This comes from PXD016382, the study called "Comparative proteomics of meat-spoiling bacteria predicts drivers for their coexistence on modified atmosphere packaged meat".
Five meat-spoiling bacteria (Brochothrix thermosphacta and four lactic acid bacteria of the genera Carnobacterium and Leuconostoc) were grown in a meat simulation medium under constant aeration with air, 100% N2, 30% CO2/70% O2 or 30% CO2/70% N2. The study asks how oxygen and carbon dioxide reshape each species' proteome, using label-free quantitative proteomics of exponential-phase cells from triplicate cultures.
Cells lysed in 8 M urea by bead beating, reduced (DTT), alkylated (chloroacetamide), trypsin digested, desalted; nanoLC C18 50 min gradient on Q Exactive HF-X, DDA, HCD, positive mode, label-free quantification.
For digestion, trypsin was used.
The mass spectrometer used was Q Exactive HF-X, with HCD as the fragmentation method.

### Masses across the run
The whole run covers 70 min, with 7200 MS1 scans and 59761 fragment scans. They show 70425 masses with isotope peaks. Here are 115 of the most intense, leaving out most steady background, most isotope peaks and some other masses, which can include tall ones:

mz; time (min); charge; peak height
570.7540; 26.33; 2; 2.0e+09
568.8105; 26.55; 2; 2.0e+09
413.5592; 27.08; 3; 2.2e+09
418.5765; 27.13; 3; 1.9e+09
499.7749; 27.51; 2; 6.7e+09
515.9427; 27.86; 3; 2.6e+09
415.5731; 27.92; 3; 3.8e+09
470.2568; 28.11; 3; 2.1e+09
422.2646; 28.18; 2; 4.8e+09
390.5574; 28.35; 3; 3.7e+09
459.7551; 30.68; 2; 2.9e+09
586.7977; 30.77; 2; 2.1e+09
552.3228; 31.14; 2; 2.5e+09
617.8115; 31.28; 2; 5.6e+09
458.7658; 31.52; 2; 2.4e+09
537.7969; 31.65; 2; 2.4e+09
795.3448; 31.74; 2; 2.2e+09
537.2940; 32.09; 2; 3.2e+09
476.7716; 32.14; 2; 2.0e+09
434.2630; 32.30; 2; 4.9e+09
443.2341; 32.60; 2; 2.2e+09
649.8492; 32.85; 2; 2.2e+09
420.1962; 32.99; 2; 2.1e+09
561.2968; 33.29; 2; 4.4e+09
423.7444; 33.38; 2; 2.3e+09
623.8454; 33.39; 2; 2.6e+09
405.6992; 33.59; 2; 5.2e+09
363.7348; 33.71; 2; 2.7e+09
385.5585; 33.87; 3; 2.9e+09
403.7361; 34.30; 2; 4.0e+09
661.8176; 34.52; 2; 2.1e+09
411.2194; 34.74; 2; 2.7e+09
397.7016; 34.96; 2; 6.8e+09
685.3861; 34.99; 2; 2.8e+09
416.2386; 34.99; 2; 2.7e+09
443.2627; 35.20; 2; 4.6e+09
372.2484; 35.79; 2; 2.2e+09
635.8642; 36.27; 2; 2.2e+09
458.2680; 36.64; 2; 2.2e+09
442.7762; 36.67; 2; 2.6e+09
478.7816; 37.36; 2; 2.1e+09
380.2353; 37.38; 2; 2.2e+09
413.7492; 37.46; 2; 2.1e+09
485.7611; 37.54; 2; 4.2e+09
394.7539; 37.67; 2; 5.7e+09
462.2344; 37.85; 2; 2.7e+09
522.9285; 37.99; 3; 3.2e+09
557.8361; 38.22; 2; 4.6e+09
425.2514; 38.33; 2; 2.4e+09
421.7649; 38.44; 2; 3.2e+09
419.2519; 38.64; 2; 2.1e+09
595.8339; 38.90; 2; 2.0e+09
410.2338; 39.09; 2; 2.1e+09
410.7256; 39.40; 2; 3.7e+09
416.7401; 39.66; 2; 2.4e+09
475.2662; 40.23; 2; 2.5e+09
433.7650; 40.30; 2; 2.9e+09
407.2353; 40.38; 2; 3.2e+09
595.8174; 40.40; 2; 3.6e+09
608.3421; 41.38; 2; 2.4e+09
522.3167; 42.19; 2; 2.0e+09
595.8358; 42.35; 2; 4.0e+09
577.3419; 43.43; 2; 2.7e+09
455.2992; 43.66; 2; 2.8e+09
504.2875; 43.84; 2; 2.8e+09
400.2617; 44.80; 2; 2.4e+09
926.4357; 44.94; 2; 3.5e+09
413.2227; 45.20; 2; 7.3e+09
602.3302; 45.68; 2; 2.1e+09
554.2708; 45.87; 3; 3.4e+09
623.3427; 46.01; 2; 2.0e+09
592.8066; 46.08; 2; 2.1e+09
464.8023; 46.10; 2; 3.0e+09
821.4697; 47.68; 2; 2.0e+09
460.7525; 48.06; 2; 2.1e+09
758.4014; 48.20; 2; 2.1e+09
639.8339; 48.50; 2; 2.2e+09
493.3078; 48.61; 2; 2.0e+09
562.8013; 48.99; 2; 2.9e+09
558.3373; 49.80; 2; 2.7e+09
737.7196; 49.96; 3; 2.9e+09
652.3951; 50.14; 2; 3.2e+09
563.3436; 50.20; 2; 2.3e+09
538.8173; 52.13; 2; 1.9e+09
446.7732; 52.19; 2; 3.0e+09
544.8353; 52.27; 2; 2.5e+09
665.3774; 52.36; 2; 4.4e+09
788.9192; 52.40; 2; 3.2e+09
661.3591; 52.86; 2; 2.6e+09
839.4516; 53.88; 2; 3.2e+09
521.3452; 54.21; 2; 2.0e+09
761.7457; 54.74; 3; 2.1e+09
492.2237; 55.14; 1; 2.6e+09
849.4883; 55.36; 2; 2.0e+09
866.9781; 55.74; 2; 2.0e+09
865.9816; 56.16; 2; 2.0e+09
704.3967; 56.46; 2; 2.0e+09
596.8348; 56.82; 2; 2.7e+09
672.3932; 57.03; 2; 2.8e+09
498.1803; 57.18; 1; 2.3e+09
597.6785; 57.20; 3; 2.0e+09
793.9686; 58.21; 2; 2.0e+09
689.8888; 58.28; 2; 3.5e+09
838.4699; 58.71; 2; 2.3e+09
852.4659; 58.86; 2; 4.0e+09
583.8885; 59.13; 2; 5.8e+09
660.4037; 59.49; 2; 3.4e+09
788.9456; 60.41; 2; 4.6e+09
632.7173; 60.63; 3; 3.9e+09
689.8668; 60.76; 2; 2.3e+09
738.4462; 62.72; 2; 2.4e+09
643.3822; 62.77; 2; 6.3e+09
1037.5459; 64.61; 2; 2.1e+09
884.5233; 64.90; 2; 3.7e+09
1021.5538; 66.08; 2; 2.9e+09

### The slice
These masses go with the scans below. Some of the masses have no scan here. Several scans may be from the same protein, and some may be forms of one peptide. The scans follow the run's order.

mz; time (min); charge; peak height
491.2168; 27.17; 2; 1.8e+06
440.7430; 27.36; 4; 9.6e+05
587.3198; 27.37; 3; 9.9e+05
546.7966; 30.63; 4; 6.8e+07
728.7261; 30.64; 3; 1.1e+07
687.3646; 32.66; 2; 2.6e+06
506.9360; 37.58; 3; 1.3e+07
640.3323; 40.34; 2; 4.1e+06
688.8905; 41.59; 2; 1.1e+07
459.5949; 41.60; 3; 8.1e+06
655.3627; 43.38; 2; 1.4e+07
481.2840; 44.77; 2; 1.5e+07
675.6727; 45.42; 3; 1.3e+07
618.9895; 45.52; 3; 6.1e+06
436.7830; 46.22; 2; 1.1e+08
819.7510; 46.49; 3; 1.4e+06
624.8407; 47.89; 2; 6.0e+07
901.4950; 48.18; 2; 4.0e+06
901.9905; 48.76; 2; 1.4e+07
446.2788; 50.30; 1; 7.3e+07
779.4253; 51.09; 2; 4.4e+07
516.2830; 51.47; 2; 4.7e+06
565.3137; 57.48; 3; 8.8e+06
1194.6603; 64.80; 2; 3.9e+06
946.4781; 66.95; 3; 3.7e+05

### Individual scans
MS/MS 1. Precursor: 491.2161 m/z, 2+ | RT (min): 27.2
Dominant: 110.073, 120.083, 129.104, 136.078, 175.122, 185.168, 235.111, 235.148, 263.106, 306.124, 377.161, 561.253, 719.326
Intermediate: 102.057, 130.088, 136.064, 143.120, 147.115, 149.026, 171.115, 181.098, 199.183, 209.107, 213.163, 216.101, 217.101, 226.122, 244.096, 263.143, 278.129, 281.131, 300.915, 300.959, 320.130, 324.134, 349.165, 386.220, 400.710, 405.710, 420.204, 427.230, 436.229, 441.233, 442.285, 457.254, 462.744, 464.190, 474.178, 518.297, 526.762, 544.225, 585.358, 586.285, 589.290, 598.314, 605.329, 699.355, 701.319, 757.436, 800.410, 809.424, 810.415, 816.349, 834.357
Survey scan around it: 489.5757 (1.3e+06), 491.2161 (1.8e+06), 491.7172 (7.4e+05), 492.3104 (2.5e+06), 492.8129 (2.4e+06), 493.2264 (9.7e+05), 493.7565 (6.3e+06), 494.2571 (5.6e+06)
Best match: FDGTPC[+57.0215]ER
Confidence: 99%
Lower-ranked matches: none found
Fragment annotation:
175.122: y1
561.253: y4
281.131: y4++
719.326: y6
834.357: y7
263.106: b2
320.130: b3
544.225: y4-NH3
701.319: y6-H2O
816.349: y7-H2O
235.111: a2
102.057: E immonium
120.083: F immonium

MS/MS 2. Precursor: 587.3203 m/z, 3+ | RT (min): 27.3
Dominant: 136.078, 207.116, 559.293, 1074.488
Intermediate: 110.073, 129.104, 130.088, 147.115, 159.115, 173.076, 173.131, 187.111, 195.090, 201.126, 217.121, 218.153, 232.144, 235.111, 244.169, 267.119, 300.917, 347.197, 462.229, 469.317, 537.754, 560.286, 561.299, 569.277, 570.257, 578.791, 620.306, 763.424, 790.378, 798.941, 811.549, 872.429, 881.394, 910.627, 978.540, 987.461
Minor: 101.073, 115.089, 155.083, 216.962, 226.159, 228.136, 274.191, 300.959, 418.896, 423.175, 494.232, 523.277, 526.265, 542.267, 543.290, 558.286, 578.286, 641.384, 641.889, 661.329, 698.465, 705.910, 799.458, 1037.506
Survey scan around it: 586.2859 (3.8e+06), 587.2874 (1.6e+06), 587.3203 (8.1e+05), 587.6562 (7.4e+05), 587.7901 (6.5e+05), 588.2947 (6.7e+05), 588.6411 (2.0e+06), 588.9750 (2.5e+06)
Best match: YADEQNEVITKPKPK
Confidence: 99%
Lower-ranked matches: none found
Fragment annotation:
147.115: y1
244.169: y2
469.317: y4
698.465: y6
811.549: y7
910.627: y8
641.384: y11++
705.910: y12++
763.424: y13++
798.941: y14++
235.111: b2
129.104: y1-H2O
130.088: y1-NH3
226.159: y2-H2O
207.116: a2
101.073: Q immonium
136.078: Y immonium
641.889: y11++ 13C

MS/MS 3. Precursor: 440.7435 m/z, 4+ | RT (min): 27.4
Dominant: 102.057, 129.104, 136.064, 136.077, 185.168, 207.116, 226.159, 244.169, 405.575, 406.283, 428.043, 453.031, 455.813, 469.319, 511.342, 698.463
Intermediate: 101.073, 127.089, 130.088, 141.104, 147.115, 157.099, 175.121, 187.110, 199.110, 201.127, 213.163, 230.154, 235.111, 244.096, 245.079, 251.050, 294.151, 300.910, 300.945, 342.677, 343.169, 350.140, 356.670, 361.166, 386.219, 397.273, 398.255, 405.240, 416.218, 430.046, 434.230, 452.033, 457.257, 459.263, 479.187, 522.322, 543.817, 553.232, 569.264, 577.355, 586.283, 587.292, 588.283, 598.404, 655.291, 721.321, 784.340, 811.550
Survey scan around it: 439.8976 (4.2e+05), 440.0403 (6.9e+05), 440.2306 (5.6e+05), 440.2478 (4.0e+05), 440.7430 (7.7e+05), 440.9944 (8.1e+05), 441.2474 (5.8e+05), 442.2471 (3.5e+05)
Same neutral mass as scan 2, in a different charge state and at about the same time. Recurring here: that scan's b2, y1, y2, y4, y6 and y7.
Best match: YADEQNEVITKPKPK
Confidence: 99%
Lower-ranked matches: none found
Fragment annotation:
147.115: y1
244.169: y2
469.319: y4
698.463: y6
811.550: y7
406.283: y7++
455.813: y8++
577.355: y10++
235.111: b2
350.140: b3
479.187: b4
129.104: y1-H2O
130.088: y1-NH3
226.159: y2-H2O
397.273: y7-H2O++
207.116: a2
101.073: Q immonium
102.057: E immonium
136.077: Y immonium

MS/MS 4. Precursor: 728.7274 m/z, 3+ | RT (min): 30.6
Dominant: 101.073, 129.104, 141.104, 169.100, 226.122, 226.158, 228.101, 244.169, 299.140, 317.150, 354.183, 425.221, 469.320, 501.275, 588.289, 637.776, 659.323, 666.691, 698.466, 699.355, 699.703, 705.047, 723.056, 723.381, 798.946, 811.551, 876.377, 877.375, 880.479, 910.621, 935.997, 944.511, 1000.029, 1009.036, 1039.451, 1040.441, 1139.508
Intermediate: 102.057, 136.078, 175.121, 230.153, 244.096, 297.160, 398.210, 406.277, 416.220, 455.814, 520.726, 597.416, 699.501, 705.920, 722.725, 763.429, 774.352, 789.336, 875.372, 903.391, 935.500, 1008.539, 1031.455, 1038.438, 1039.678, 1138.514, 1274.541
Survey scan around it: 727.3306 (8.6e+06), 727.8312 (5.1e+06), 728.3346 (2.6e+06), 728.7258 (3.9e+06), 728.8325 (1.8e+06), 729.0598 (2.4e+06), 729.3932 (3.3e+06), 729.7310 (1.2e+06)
Relative to scan 3, the neutral mass is about 424.22 Da heavier. Recurring here: scan 3's y2, y4, y6, y7, y7++ and y8++. Moved by the same mass: that scan's b2 to 659.323 (b6 here), b3 to 774.352 (b7 here), b4 to 903.391 (b8 here).
Best match: APQQYADEQNEVITKPKPK
Confidence: 99%
Lower-ranked matches: none found
Fragment annotation:
244.169: y2
469.320: y4
597.416: y5
698.466: y6
811.551: y7
406.277: y7++
910.621: y8
455.814: y8++
763.429: y13++
798.946: y14++
880.479: y15++
944.511: y16++
1008.539: y17++
705.047: y18+++
169.100: b2
297.160: b3
425.221: b4
588.289: b5
659.323: b6
774.352: b7
903.391: b8
1031.455: b9
1274.541: b11
129.104: y1-H2O
226.158: y2-H2O
935.500: y16-H2O++
935.997: y16-NH3++
1000.029: y17-NH3++
141.104: a2
722.725: parent-H2O+++
723.056: parent-NH3+++
226.122: PQ internal
230.153: TK internal
244.096: NE internal
354.183: PQQ internal
101.073: Q immonium
102.057: E immonium
136.078: Y immonium
1009.036: y17++ 13C

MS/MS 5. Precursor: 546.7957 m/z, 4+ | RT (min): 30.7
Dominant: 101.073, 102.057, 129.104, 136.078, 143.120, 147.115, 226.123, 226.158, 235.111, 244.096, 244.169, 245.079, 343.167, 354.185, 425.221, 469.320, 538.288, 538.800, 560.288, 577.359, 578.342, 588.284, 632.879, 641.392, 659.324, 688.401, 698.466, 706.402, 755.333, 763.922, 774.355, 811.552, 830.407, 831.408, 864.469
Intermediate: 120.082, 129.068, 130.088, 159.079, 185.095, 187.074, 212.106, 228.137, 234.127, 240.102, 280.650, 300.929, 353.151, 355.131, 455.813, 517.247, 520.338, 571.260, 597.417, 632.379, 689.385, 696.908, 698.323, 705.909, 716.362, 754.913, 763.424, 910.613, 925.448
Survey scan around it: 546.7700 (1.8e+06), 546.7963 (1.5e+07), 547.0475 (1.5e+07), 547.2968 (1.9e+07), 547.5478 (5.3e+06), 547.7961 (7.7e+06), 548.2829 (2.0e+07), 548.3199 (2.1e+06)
Same neutral mass as scan 4, at another charge and at about the same time. Shared peaks include scan 4's y2, y4, y5, y6, y7, y8, y8++ and y13++.
Best match: APQQYADEQNEVITKPKPK
Confidence: 98%
Lower-ranked matches: none found
Fragment annotation:
147.115: y1
244.169: y2
469.320: y4
597.417: y5
698.466: y6
811.552: y7
910.613: y8
455.813: y8++
520.338: y9++
577.359: y10++
641.392: y11++
705.909: y12++
763.424: y13++
425.221: b4
588.284: b5
659.324: b6
774.355: b7
129.104: y1-H2O
130.088: y1-NH3
226.158: y2-H2O
632.379: y11-H2O++
632.879: y11-NH3++
696.908: y12-H2O++
754.913: y13-NH3++
571.260: b5-NH3
560.288: a5
159.079: AD-CO internal
187.074: AD internal
226.123: PQ internal
235.111: YA internal
244.096: NE internal
245.079: DE internal
343.167: NEV internal
354.185: PQQ internal
517.247: PQQY internal
101.073: Q immonium
102.057: E immonium
136.078: Y immonium
763.922: y13++ 13C

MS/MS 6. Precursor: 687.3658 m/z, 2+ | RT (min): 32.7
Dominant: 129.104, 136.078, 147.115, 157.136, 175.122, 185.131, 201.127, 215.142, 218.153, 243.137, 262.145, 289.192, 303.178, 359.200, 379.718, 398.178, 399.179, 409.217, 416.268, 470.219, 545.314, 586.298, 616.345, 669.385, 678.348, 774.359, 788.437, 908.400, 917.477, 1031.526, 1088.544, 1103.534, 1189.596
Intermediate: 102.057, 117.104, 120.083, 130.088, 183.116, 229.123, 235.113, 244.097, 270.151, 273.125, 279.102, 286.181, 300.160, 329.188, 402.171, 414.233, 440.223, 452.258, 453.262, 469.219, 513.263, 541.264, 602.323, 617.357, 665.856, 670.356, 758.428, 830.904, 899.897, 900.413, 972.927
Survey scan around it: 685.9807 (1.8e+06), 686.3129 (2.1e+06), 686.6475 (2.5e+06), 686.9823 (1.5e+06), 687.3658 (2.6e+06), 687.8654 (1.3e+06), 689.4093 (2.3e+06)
Best match: LATGNETAAEIQR
Confidence: 99%
Lower-ranked matches: none found
Fragment annotation:
175.122: y1
303.178: y2
416.268: y3
545.314: y4
616.345: y5
788.437: y7
917.477: y8
1031.526: y9
1088.544: y10
1189.596: y11
185.131: b2
286.181: b3
669.385: y6-H2O
670.356: y6-NH3
586.298: y11-H2O++
440.223: b5-NH3
157.136: a2
678.348: parent-H2O++
273.125: TGN internal
102.057: E immonium

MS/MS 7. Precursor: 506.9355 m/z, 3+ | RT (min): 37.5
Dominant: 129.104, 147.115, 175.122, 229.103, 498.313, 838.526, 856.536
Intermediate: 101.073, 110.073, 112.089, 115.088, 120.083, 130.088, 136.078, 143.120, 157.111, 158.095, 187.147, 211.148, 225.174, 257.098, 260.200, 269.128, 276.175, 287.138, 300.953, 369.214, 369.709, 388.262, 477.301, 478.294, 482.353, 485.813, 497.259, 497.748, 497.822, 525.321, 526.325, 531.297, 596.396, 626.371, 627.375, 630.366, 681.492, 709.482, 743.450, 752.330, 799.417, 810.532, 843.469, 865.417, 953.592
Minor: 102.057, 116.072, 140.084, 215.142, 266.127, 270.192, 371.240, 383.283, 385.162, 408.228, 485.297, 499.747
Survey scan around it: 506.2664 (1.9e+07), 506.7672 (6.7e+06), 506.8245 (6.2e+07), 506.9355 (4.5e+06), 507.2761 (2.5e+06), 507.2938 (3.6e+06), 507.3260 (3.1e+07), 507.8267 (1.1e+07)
Best match: FKIDQADGHVFNK
Confidence: 85%
Lower-ranked matches: none found
Fragment annotation:
147.115: y1
408.228: y3
276.175: b2
130.088: y1-NH3
499.747: y9-NH3++
371.240: b3-H2O
497.748: b9-H2O++
110.073: H immonium
120.083: F immonium

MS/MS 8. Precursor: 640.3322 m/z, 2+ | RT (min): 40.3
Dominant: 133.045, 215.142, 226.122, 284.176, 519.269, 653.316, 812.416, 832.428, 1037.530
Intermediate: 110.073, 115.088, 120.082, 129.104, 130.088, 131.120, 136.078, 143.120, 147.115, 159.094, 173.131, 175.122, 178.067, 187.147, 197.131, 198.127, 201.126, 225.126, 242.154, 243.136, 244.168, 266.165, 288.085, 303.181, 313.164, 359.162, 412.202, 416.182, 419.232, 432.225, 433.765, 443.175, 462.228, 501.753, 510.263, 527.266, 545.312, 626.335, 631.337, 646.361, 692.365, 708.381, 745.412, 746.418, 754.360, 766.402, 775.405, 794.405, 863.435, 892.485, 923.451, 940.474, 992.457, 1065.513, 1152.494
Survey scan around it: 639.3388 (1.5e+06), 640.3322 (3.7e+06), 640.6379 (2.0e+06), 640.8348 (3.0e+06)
Best match: ELPQWVQDHK
Confidence: 99%
Lower-ranked matches: none found
Fragment annotation:
147.115: y1
284.176: y2
527.266: y4
626.335: y5
812.416: y6
940.474: y7
1037.530: y8
519.269: y8++
243.136: b2
129.104: y1-H2O
130.088: y1-NH3
266.165: y2-H2O
794.405: y6-H2O
923.451: y7-NH3
462.228: y7-NH3++
510.263: y8-H2O++
225.126: b2-H2O
215.142: a2
198.127: PQ-CO internal
226.122: PQ internal
412.202: PQW internal
754.360: PQWVQD internal
110.073: H immonium
159.094: W immonium
Probable second peptide in the scan: HGM[+15.9949]TPIIC[+57.0215]C[+57.0215]GETLEQR [z=3] - y1 175.122, y2 303.181, y3 432.225, b4 443.175, y4 545.312, y5 646.361, b6 653.316, b7 766.402, y6 775.405, y7 832.428, y8 992.457, y9 1152.494

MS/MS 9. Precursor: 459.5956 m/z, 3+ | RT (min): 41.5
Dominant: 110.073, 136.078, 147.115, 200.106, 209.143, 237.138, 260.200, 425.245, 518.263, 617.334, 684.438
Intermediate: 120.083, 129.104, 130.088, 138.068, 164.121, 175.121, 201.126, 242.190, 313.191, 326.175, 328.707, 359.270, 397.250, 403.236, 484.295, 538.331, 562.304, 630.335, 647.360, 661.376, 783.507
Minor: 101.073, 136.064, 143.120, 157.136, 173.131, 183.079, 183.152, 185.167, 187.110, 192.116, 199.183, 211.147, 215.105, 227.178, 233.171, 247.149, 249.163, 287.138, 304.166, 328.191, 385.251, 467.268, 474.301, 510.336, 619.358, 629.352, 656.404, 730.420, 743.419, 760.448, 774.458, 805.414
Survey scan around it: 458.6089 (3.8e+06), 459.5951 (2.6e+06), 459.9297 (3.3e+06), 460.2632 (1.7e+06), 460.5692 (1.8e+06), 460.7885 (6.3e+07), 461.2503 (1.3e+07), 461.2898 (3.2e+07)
Best match: KNLQYIVDVER
Confidence: 98%
Lower-ranked matches: none found
Fragment annotation:
175.121: y1
304.166: y2
403.236: y3
518.263: y4
617.334: y5
730.420: y6
484.295: b4
647.360: b5
760.448: b6
287.138: y2-NH3
467.268: b4-NH3
629.352: b5-H2O
630.335: b5-NH3
743.419: b6-NH3
328.191: IVD internal
101.073: Q immonium
136.078: Y immonium

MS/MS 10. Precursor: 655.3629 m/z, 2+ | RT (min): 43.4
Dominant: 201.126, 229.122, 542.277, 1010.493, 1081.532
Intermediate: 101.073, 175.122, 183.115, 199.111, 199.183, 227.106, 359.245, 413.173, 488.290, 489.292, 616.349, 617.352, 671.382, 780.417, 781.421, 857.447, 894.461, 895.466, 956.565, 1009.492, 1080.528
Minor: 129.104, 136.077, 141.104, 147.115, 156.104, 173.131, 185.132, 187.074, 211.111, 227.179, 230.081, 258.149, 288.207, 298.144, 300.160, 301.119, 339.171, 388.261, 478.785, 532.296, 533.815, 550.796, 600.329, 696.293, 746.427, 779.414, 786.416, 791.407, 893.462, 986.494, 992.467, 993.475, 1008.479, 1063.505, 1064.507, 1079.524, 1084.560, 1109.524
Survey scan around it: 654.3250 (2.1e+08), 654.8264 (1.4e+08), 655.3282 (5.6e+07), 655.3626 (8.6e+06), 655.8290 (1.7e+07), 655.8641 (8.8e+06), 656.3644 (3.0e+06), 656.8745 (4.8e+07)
Best match: LLPEADPADLQK
Confidence: 90%
Lower-ranked matches: none found
Fragment annotation:
147.115: y1
388.261: y3
671.382: y6
786.416: y7
857.447: y8
986.494: y9
542.277: y10++
227.179: b2
129.104: y1-H2O
258.149: y2-NH3
199.183: a2
101.073: Q immonium
Probable second peptide in the scan: DIADNYQEALR [z=2] - y1 175.122, b2 229.122, y2 288.207, b3 300.160, y3 359.245, y4 488.290, y5 616.349, y6 779.414, y7 893.462, y9 1079.524

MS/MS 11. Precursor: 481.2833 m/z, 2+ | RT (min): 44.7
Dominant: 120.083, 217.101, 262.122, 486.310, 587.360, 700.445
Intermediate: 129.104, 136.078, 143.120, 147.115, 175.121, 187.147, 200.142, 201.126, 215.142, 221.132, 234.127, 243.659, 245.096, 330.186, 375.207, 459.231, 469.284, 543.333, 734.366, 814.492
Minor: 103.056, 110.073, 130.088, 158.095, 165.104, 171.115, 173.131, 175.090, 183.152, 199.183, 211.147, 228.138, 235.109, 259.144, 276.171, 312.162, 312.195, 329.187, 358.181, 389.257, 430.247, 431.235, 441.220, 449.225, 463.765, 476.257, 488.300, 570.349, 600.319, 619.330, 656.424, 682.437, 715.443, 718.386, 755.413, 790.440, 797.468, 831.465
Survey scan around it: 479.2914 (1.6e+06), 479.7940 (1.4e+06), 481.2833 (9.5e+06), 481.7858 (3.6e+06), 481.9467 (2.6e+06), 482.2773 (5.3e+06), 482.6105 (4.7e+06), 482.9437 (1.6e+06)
Best match: FNITPITR
Confidence: 99%
Lower-ranked matches: none found
Fragment annotation:
175.121: y1
276.171: y2
389.257: y3
486.310: y4
243.659: y4++
587.360: y5
700.445: y6
814.492: y7
262.122: b2
375.207: b3
476.257: b4
158.095: y1-NH3
259.144: y2-NH3
469.284: y4-NH3
682.437: y6-H2O
797.468: y7-NH3
245.096: b2-NH3
358.181: b3-NH3
459.231: b4-NH3
234.127: a2
183.152: PI-CO internal
187.147: IT-CO internal
200.142: NI-CO internal
211.147: PI internal
215.142: IT internal
228.138: NI internal
312.195: ITP internal
329.187: NIT internal
120.083: F immonium

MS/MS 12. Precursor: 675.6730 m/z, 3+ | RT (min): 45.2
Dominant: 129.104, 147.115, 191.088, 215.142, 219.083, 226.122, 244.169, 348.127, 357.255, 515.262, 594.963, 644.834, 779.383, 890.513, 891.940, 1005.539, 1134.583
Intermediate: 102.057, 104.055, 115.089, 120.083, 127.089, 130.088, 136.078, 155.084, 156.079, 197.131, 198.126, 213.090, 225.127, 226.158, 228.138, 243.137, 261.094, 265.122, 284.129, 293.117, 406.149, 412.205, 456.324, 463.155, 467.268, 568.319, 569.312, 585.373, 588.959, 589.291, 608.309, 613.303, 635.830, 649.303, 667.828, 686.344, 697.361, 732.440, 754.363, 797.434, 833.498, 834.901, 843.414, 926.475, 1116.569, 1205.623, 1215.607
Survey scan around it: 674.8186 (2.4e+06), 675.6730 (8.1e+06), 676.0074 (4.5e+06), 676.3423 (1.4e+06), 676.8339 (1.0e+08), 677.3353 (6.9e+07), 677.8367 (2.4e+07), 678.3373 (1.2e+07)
Against scan 8, the neutral mass is about 745.35 Da heavier. Recurring here: that scan's b2 and y1. Shifted by that mass, divided by the ion's charge: that scan's y8++ to 891.940 (y14++ here).
Best match: ELPQWVQDHKDELMEK
Confidence: 90%
Lower-ranked matches: none found
Fragment annotation:
147.115: y1
515.262: y8++
686.344: y11++
779.383: y12++
843.414: y13++
891.940: y14++
594.963: y14+++
243.137: b2
129.104: y1-H2O
130.088: y1-NH3
834.901: y13-NH3++
225.127: b2-H2O
102.057: a1
215.142: a2
412.205: PQW internal
754.363: PQWVQD internal
104.055: M immonium

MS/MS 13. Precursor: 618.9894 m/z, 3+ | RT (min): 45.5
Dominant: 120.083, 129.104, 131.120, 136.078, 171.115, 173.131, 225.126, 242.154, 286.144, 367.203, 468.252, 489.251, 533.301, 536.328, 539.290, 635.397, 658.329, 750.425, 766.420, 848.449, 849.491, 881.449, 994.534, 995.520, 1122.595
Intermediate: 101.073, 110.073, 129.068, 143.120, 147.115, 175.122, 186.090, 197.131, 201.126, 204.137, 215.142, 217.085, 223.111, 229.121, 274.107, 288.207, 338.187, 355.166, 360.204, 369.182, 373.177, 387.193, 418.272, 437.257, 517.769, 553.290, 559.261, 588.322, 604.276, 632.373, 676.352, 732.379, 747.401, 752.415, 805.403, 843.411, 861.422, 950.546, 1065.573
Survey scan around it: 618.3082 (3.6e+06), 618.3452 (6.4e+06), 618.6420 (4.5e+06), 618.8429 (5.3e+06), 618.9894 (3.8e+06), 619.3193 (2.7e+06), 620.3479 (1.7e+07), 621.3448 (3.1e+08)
Best match: EGFKDVGQLDGGIATYGK
Confidence: 99%
Lower-ranked matches: none found
Fragment annotation:
147.115: y1
204.137: y2
367.203: y3
468.252: y4
539.290: y5
766.420: y8
881.449: y9
994.534: y10
1122.595: y11
861.422: b8
129.104: y1-H2O
553.290: y11-NH3++
223.111: b4-NH3++
559.261: b5-H2O
658.329: b6-H2O
843.411: b8-H2O
242.154: GIA internal
101.073: Q immonium
120.083: F immonium
136.078: Y immonium
Probable second peptide in the scan: IGDTVDVVVYR [z=2] - b2 171.115, y1 175.122, b3 286.144, y2 338.187, b4 387.193, y3 437.257, y4 536.328, y5 635.397, y6 750.425, y7 849.491, y8 950.546, y9 1065.573

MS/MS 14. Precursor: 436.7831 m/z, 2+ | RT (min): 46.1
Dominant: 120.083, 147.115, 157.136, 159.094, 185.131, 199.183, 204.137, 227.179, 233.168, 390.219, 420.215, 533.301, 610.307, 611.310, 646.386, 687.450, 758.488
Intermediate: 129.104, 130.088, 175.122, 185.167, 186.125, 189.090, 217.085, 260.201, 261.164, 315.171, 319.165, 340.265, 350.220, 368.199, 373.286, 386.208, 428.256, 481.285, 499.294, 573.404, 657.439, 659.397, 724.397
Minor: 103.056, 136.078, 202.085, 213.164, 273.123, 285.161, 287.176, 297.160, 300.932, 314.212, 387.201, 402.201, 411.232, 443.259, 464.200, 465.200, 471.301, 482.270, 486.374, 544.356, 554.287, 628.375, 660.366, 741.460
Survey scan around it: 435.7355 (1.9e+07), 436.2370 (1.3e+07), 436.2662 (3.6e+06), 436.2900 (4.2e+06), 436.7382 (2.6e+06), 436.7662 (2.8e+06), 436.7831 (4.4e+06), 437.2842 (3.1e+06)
Best match: LLLITDGK
Confidence: 99%
Lower-ranked matches: none found
Fragment annotation:
147.115: y1
204.137: y2
319.165: y3
420.215: y4
533.301: y5
646.386: y6
227.179: b2
340.265: b3
129.104: y1-H2O
130.088: y1-NH3
186.125: y2-H2O
402.201: y4-H2O
628.375: y6-H2O
741.460: y7-H2O
199.183: a2
443.259: LITD internal

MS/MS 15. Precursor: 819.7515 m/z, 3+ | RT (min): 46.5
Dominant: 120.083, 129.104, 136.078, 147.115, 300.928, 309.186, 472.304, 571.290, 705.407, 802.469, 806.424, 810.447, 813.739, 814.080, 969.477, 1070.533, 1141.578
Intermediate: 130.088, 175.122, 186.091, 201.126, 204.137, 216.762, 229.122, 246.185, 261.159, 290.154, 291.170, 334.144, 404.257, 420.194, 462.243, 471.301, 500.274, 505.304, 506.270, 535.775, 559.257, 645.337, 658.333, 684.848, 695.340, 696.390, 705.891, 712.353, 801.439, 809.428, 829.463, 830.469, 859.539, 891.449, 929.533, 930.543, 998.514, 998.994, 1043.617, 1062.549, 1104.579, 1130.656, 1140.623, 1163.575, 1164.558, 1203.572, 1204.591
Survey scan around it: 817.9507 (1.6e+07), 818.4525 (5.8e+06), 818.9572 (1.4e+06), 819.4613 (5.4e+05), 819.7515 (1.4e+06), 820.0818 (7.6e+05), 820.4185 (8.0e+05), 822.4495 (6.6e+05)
Compared with scan 13, this peptide measures about 602.29 Da heavier. The peaks in common include that scan's y1. Moved by the same mass: scan 13's y2 to 806.424 (y7 here), y3 to 969.477 (y8 here), y4 to 1070.533 (y9 here), y5 to 1141.578 (y10 here).
Best match: EGFKDVGQLDGGIATYGKDEMVK
Confidence: 99%
Lower-ranked matches: none found
Fragment annotation:
147.115: y1
246.185: y2
506.270: y4
806.424: y7
969.477: y8
1070.533: y9
535.775: y9++
1141.578: y10
571.290: y10++
684.848: y13++
891.449: y17++
998.514: y19++
1062.549: y20++
334.144: b3
462.243: b4
1203.572: b12
129.104: y1-H2O
130.088: y1-NH3
559.257: b5-H2O
658.333: b6-H2O
813.739: parent-H2O+++
814.080: parent-NH3+++
120.083: F immonium
136.078: Y immonium

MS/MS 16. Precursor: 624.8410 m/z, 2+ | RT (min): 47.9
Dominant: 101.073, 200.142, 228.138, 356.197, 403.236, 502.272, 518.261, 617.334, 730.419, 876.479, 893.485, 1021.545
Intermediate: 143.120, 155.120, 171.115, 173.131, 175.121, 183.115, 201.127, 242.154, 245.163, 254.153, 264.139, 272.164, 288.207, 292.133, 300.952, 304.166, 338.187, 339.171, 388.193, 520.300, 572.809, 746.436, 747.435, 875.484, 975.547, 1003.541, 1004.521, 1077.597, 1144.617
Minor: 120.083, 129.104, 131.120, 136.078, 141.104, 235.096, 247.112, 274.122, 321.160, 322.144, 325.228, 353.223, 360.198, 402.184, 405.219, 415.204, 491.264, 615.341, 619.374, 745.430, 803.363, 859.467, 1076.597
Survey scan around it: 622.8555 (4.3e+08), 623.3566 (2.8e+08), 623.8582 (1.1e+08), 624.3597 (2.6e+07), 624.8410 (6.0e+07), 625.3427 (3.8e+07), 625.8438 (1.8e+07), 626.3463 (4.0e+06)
Compared with scan 9, this peptide measures about 128.10 Da lighter. Shared peaks include that scan's y1, y2, y3, y4, y5 and y6. Moved by the same mass: scan 9's b4 to 356.197 (b3 here).
Best match: NLQYIVDVER
Confidence: 99%
Lower-ranked matches: none found
Fragment annotation:
175.121: y1
304.166: y2
403.236: y3
518.261: y4
617.334: y5
730.419: y6
893.485: y7
1021.545: y8
228.138: b2
356.197: b3
1003.541: y8-H2O
1004.521: y8-NH3
502.272: y8-H2O++
338.187: b3-H2O
339.171: b3-NH3
200.142: a2
242.154: LQ internal
264.139: QY-CO internal
292.133: QY internal
405.219: LQY internal
101.073: Q immonium
136.078: Y immonium

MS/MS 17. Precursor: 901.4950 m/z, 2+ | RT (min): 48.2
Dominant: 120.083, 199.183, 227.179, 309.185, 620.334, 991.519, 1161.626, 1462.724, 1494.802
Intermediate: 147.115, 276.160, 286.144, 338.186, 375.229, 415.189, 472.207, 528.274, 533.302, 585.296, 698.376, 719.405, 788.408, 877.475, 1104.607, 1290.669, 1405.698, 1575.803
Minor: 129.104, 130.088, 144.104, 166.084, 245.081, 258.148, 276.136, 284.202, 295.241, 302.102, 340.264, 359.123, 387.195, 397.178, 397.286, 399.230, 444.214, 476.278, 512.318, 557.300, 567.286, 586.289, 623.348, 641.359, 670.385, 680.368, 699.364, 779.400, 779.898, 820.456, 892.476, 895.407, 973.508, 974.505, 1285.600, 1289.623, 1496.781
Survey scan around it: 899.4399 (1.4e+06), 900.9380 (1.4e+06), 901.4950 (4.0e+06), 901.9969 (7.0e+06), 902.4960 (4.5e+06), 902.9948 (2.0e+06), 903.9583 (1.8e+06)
Best match: ILIGDEGINGTVSGTVEK
Confidence: 99%
Lower-ranked matches: none found
Fragment annotation:
147.115: y1
276.160: y2
375.229: y3
476.278: y4
533.302: y5
620.334: y6
719.405: y7
820.456: y8
877.475: y9
991.519: y10
1104.607: y11
1161.626: y12
1290.669: y13
1405.698: y14
1462.724: y15
1575.803: y16
788.408: y16++
227.179: b2
340.264: b3
397.286: b4
512.318: b5
641.359: b6
698.376: b7
129.104: y1-H2O
130.088: y1-NH3
258.148: y2-H2O
973.508: y10-H2O
779.400: y16-H2O++
779.898: y16-NH3++
623.348: b6-H2O
680.368: b7-H2O
199.183: a2
670.385: a7
245.081: DE internal
284.202: LIG internal
286.144: IGD internal
302.102: GDE internal
359.123: GDEG internal
387.195: GTVE internal
399.230: LIGD internal
415.189: IGDE internal
974.505: y10-H2O 13C

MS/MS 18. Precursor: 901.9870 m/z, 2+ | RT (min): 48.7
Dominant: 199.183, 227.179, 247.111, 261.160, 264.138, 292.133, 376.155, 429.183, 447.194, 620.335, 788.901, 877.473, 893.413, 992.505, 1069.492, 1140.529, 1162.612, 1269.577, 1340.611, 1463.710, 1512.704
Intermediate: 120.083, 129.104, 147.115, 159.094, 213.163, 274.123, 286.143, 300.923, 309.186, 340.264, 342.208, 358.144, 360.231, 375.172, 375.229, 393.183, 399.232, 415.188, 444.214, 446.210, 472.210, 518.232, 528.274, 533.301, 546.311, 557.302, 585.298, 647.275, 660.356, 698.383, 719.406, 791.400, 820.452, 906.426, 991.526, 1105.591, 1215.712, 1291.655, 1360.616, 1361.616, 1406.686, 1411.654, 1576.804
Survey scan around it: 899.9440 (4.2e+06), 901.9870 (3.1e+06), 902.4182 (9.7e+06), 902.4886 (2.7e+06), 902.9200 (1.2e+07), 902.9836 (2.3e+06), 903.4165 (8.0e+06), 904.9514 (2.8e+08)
Against scan 17, the neutral mass is about 0.98 Da heavier. Recurring here: scan 17's b7, y1, y3, y5, y6, y7, y8 and y9. Moved by the same mass: that scan's y10 to 992.505, y11 to 1105.591, y12 to 1162.612, y13 to 1291.655, y14 to 1406.686.
Best match: ILIGDEGIN[+0.9840]GTVSGTVEK
Confidence: 99%
Lower-ranked matches: none found
Fragment annotation:
147.115: y1
375.229: y3
533.301: y5
620.335: y6
719.406: y7
820.452: y8
877.473: y9
992.505: y10
1105.591: y11
1162.612: y12
1291.655: y13
1406.686: y14
1463.710: y15
1576.804: y16
788.901: y16++
227.179: b2
340.264: b3
698.383: b7
129.104: y1-H2O
199.183: a2
286.143: IGD internal
399.232: LIGD internal
415.188: IGDE internal

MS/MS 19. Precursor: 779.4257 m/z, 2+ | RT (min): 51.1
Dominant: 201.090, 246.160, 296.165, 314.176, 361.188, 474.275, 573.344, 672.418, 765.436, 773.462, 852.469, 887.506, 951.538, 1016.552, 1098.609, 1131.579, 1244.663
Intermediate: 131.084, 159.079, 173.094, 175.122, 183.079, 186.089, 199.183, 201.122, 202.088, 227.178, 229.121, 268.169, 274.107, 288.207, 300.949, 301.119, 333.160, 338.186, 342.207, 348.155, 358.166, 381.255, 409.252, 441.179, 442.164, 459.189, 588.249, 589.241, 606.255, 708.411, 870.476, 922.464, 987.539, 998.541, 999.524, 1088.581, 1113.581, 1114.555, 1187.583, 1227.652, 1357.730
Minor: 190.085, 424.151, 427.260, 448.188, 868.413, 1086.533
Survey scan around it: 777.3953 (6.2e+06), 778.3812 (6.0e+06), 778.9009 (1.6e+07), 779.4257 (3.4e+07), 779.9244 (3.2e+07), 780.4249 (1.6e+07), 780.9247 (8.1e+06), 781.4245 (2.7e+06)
Best match: EALLDENTVVLDAR
Confidence: 90%
Lower-ranked matches: none found
Fragment annotation:
175.122: y1
246.160: y2
361.188: y3
474.275: y4
573.344: y5
672.418: y6
773.462: y7
887.506: y8
1016.552: y9
1131.579: y10
1244.663: y11
201.090: b2
314.176: b3
427.260: b4
870.476: y8-NH3
998.541: y9-H2O
999.524: y9-NH3
1114.555: y10-NH3
183.079: b2-H2O
296.165: b3-H2O
409.252: b4-H2O
868.413: b8-H2O
173.094: a2
199.183: LL-CO internal
227.178: LL internal
229.121: LD internal
342.207: LLD internal
358.166: LDE internal
Probable second peptide in the scan: SADGQFVSGGSILYR [z=2] - b2 159.079, b3 274.107, y2 338.186, b5 459.189, y6 708.411, y7 765.436, y8 852.469, y9 951.538, y10 1098.609

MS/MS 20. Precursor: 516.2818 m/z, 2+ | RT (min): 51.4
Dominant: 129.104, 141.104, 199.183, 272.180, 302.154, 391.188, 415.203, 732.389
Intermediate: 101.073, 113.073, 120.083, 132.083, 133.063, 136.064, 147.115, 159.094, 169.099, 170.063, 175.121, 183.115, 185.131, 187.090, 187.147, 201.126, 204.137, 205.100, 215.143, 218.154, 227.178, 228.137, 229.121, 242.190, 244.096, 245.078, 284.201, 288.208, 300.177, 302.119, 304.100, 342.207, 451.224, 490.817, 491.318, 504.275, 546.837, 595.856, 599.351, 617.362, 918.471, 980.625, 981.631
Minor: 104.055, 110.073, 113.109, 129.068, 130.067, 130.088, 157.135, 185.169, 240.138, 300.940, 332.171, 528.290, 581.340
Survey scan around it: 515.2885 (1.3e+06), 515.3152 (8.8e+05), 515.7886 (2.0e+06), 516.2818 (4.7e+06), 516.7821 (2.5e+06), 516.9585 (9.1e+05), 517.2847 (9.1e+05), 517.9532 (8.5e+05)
Best match: IWDIIKED
Confidence: 99%
Lower-ranked matches: none found
Fragment annotation:
391.188: y3
504.275: y4
617.362: y5
732.389: y6
918.471: y7
415.203: b3
528.290: b4
245.078: y2-H2O
599.351: y5-H2O
300.177: y5-H2O++
451.224: y7-NH3++
272.180: a2
342.207: DII internal
159.094: W immonium

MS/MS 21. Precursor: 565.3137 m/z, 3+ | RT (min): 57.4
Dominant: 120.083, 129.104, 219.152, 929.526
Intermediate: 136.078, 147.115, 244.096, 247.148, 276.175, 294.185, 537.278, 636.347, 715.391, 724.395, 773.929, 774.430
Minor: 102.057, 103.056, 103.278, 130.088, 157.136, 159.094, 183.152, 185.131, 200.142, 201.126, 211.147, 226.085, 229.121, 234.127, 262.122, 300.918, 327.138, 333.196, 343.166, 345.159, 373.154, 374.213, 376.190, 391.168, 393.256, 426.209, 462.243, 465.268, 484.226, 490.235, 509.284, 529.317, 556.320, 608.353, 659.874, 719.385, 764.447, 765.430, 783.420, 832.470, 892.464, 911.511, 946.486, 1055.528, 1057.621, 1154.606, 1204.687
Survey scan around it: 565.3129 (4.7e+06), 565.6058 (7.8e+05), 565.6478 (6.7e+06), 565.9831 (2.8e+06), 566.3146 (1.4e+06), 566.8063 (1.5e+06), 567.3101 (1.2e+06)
Best match: FVENFKPLYYVFK
Confidence: 99%
Lower-ranked matches: none found
Fragment annotation:
147.115: y1
294.185: y2
393.256: y3
556.320: y4
719.385: y5
832.470: y6
929.526: y7
465.268: y7++
1057.621: y8
529.317: y8++
1204.687: y9
659.874: y10++
724.395: y11++
773.929: y12++
247.148: b2
376.190: b3
490.235: b4
129.104: y1-H2O
130.088: y1-NH3
276.175: y2-H2O
715.391: y11-H2O++
219.152: a2
462.243: a4
183.152: PL-CO internal
201.126: VE-CO internal
211.147: PL internal
226.085: EN-H2O internal
229.121: VE internal
234.127: NF-CO internal
244.096: EN internal
262.122: NF internal
327.138: YY internal
343.166: VEN internal
373.154: ENF-H2O internal
374.213: PLY internal
391.168: ENF internal
426.209: YYV internal
537.278: PLYY internal
636.347: PLYYV internal
783.420: PLYYVF internal
102.057: E immonium
120.083: F immonium
136.078: Y immonium
774.430: y12++ 13C

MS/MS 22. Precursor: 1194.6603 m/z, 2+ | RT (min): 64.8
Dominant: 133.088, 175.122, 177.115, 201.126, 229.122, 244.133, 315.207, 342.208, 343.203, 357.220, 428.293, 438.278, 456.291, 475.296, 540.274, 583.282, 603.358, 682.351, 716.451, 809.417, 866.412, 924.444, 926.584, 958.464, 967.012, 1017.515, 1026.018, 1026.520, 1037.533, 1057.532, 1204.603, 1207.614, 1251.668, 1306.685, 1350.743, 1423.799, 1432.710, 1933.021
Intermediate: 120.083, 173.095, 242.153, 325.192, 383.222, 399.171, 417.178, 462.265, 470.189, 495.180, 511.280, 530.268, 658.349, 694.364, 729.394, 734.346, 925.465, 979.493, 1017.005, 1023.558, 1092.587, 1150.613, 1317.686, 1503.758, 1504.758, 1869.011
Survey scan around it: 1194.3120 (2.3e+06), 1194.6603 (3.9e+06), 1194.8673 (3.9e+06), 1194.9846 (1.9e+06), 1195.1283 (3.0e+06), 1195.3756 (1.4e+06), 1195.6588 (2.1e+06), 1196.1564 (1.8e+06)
Best match: TAAVLPEDQIVTLIDTM[+15.9949]VTDVK
Confidence: 90%
Lower-ranked matches: none found
Fragment annotation:
462.265: y4
809.417: y7
924.444: y8
1037.533: y9
1150.613: y10
1251.668: y11
1350.743: y12
1933.021: y17
967.012: y17++
1023.558: y18++
173.095: b2
244.133: b3
343.203: b4
456.291: b5
925.465: b9
1869.011: y17-CH4SO
325.192: b4-H2O
438.278: b5-H2O
315.207: a4
428.293: a5
242.153: AAV internal
342.208: LID internal
583.282: PEDQI internal
682.351: PEDQIV internal

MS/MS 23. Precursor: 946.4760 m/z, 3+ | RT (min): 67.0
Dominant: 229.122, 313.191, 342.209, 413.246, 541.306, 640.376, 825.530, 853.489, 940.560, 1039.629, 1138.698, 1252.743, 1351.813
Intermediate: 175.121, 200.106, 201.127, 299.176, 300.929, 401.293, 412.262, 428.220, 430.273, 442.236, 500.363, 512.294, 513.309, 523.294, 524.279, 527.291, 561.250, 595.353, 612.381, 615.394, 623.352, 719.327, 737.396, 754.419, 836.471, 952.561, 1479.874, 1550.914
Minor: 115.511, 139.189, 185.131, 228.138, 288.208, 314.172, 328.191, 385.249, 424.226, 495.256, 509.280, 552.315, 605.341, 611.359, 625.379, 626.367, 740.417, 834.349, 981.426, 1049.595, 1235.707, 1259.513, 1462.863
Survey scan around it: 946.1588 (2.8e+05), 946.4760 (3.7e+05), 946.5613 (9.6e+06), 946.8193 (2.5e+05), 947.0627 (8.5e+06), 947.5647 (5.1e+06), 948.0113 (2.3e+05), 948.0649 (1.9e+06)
Best match: ISVPIN[+0.9840]QVEEVIVGVDYFDGTPC[+57.0215]ER as its M+1 isotope
Confidence: 35%
Lower-ranked matches: ISVPINQ[+0.9840]VEEVIVGVDYFDGTPC[+57.0215]ER as its M+1 isotope 10%
Fragment annotation (first sequence):
175.121: y1
561.250: y4
719.327: y6
834.349: y7
981.426: y8
1259.513: y10
201.127: b2

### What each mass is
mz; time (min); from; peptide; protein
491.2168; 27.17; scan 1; FDGTPC[+57.0215]ER; ybfQ
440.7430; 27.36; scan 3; YADEQNEVITKPKPK; DUF1129 domain-containing protein (A0A1D2JYV6)
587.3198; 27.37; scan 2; YADEQNEVITKPKPK; DUF1129 domain-containing protein (A0A1D2JYV6)
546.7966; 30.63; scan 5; APQQYADEQNEVITKPKPK; DUF1129 domain-containing protein (A0A1D2JYV6)
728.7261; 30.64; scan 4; APQQYADEQNEVITKPKPK; DUF1129 domain-containing protein (A0A1D2JYV6)
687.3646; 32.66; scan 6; LATGNETAAEIQR; Uncharacterized protein (A0A1D2K9B9)
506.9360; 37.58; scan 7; FKIDQADGHVFNK; ybfQ
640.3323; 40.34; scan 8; ELPQWVQDHK; ybfQ
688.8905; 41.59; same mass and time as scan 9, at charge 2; KNLQYIVDVER; DUF1129 domain-containing protein (A0A1D2JYV6)
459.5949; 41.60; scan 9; KNLQYIVDVER; DUF1129 domain-containing protein (A0A1D2JYV6)
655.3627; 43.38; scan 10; LLPEADPADLQK; Putative HTH-type transcriptional regulator AnsR (A0A1D2KSM2)
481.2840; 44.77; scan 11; FNITPITR; DUF1129 domain-containing protein (A0A1D2JYV6)
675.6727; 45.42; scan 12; ELPQWVQDHKDELMEK; ybfQ
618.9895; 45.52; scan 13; EGFKDVGQLDGGIATYGK; ybfQ
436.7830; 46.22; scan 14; LLLITDGK; ybfQ
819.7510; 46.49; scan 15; EGFKDVGQLDGGIATYGKDEMVK; ybfQ
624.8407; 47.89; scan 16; NLQYIVDVER; DUF1129 domain-containing protein (A0A1D2JYV6)
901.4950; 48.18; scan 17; ILIGDEGINGTVSGTVEK; ybfQ
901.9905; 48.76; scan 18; ILIGDEGIN[+0.9840]GTVSGTVEK; ybfQ
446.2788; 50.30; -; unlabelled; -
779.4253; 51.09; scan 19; EALLDENTVVLDAR; ybfQ
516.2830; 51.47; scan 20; IWDIIKED; Putative HTH-type transcriptional regulator AnsR (A0A1D2KSM2)
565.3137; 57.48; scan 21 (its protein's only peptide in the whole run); FVENFKPLYYVFK; DUF2977 domain-containing protein (A0A1D2KT38) (rests on one peptide)
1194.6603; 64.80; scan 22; TAAVLPEDQIVTLIDTM[+15.9949]VTDVK; DUF1129 domain-containing protein (A0A1D2JYV6)
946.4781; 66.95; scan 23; ISVPIN[+0.9840]QVEEVIVGVDYFDGTPC[+57.0215]ER as its M+1 isotope (only a guess); ybfQ, if the peptide is right

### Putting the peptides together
- Scans 1, 7, 8, 12, 13, 14, 15, 17, 18 and 19: 9 peptides of tRNA uridine(34) hydroxylase (ybfQ, A0A1D2JTH6). These scans cover residues 42-59, 78-90, 125-138, 161-176, 198-220, 252-259 and 313-320 of its 320 residues. Scan 23 may belong here too.
- Scans 2, 3, 4, 5, 9, 11, 16 and 22: 6 peptides of DUF1129 domain-containing protein (BTBSAS_60091, A0A1D2JYV6). These scans cover residues 15-25, 29-50, 66-84 and 213-220 of its 221 residues.
- Scans 10 and 20: 2 peptides of Putative HTH-type transcriptional regulator AnsR (BTBSAS_10023, A0A1D2KSM2). These scans cover residues 82-93 and 97-104 of its 104 residues.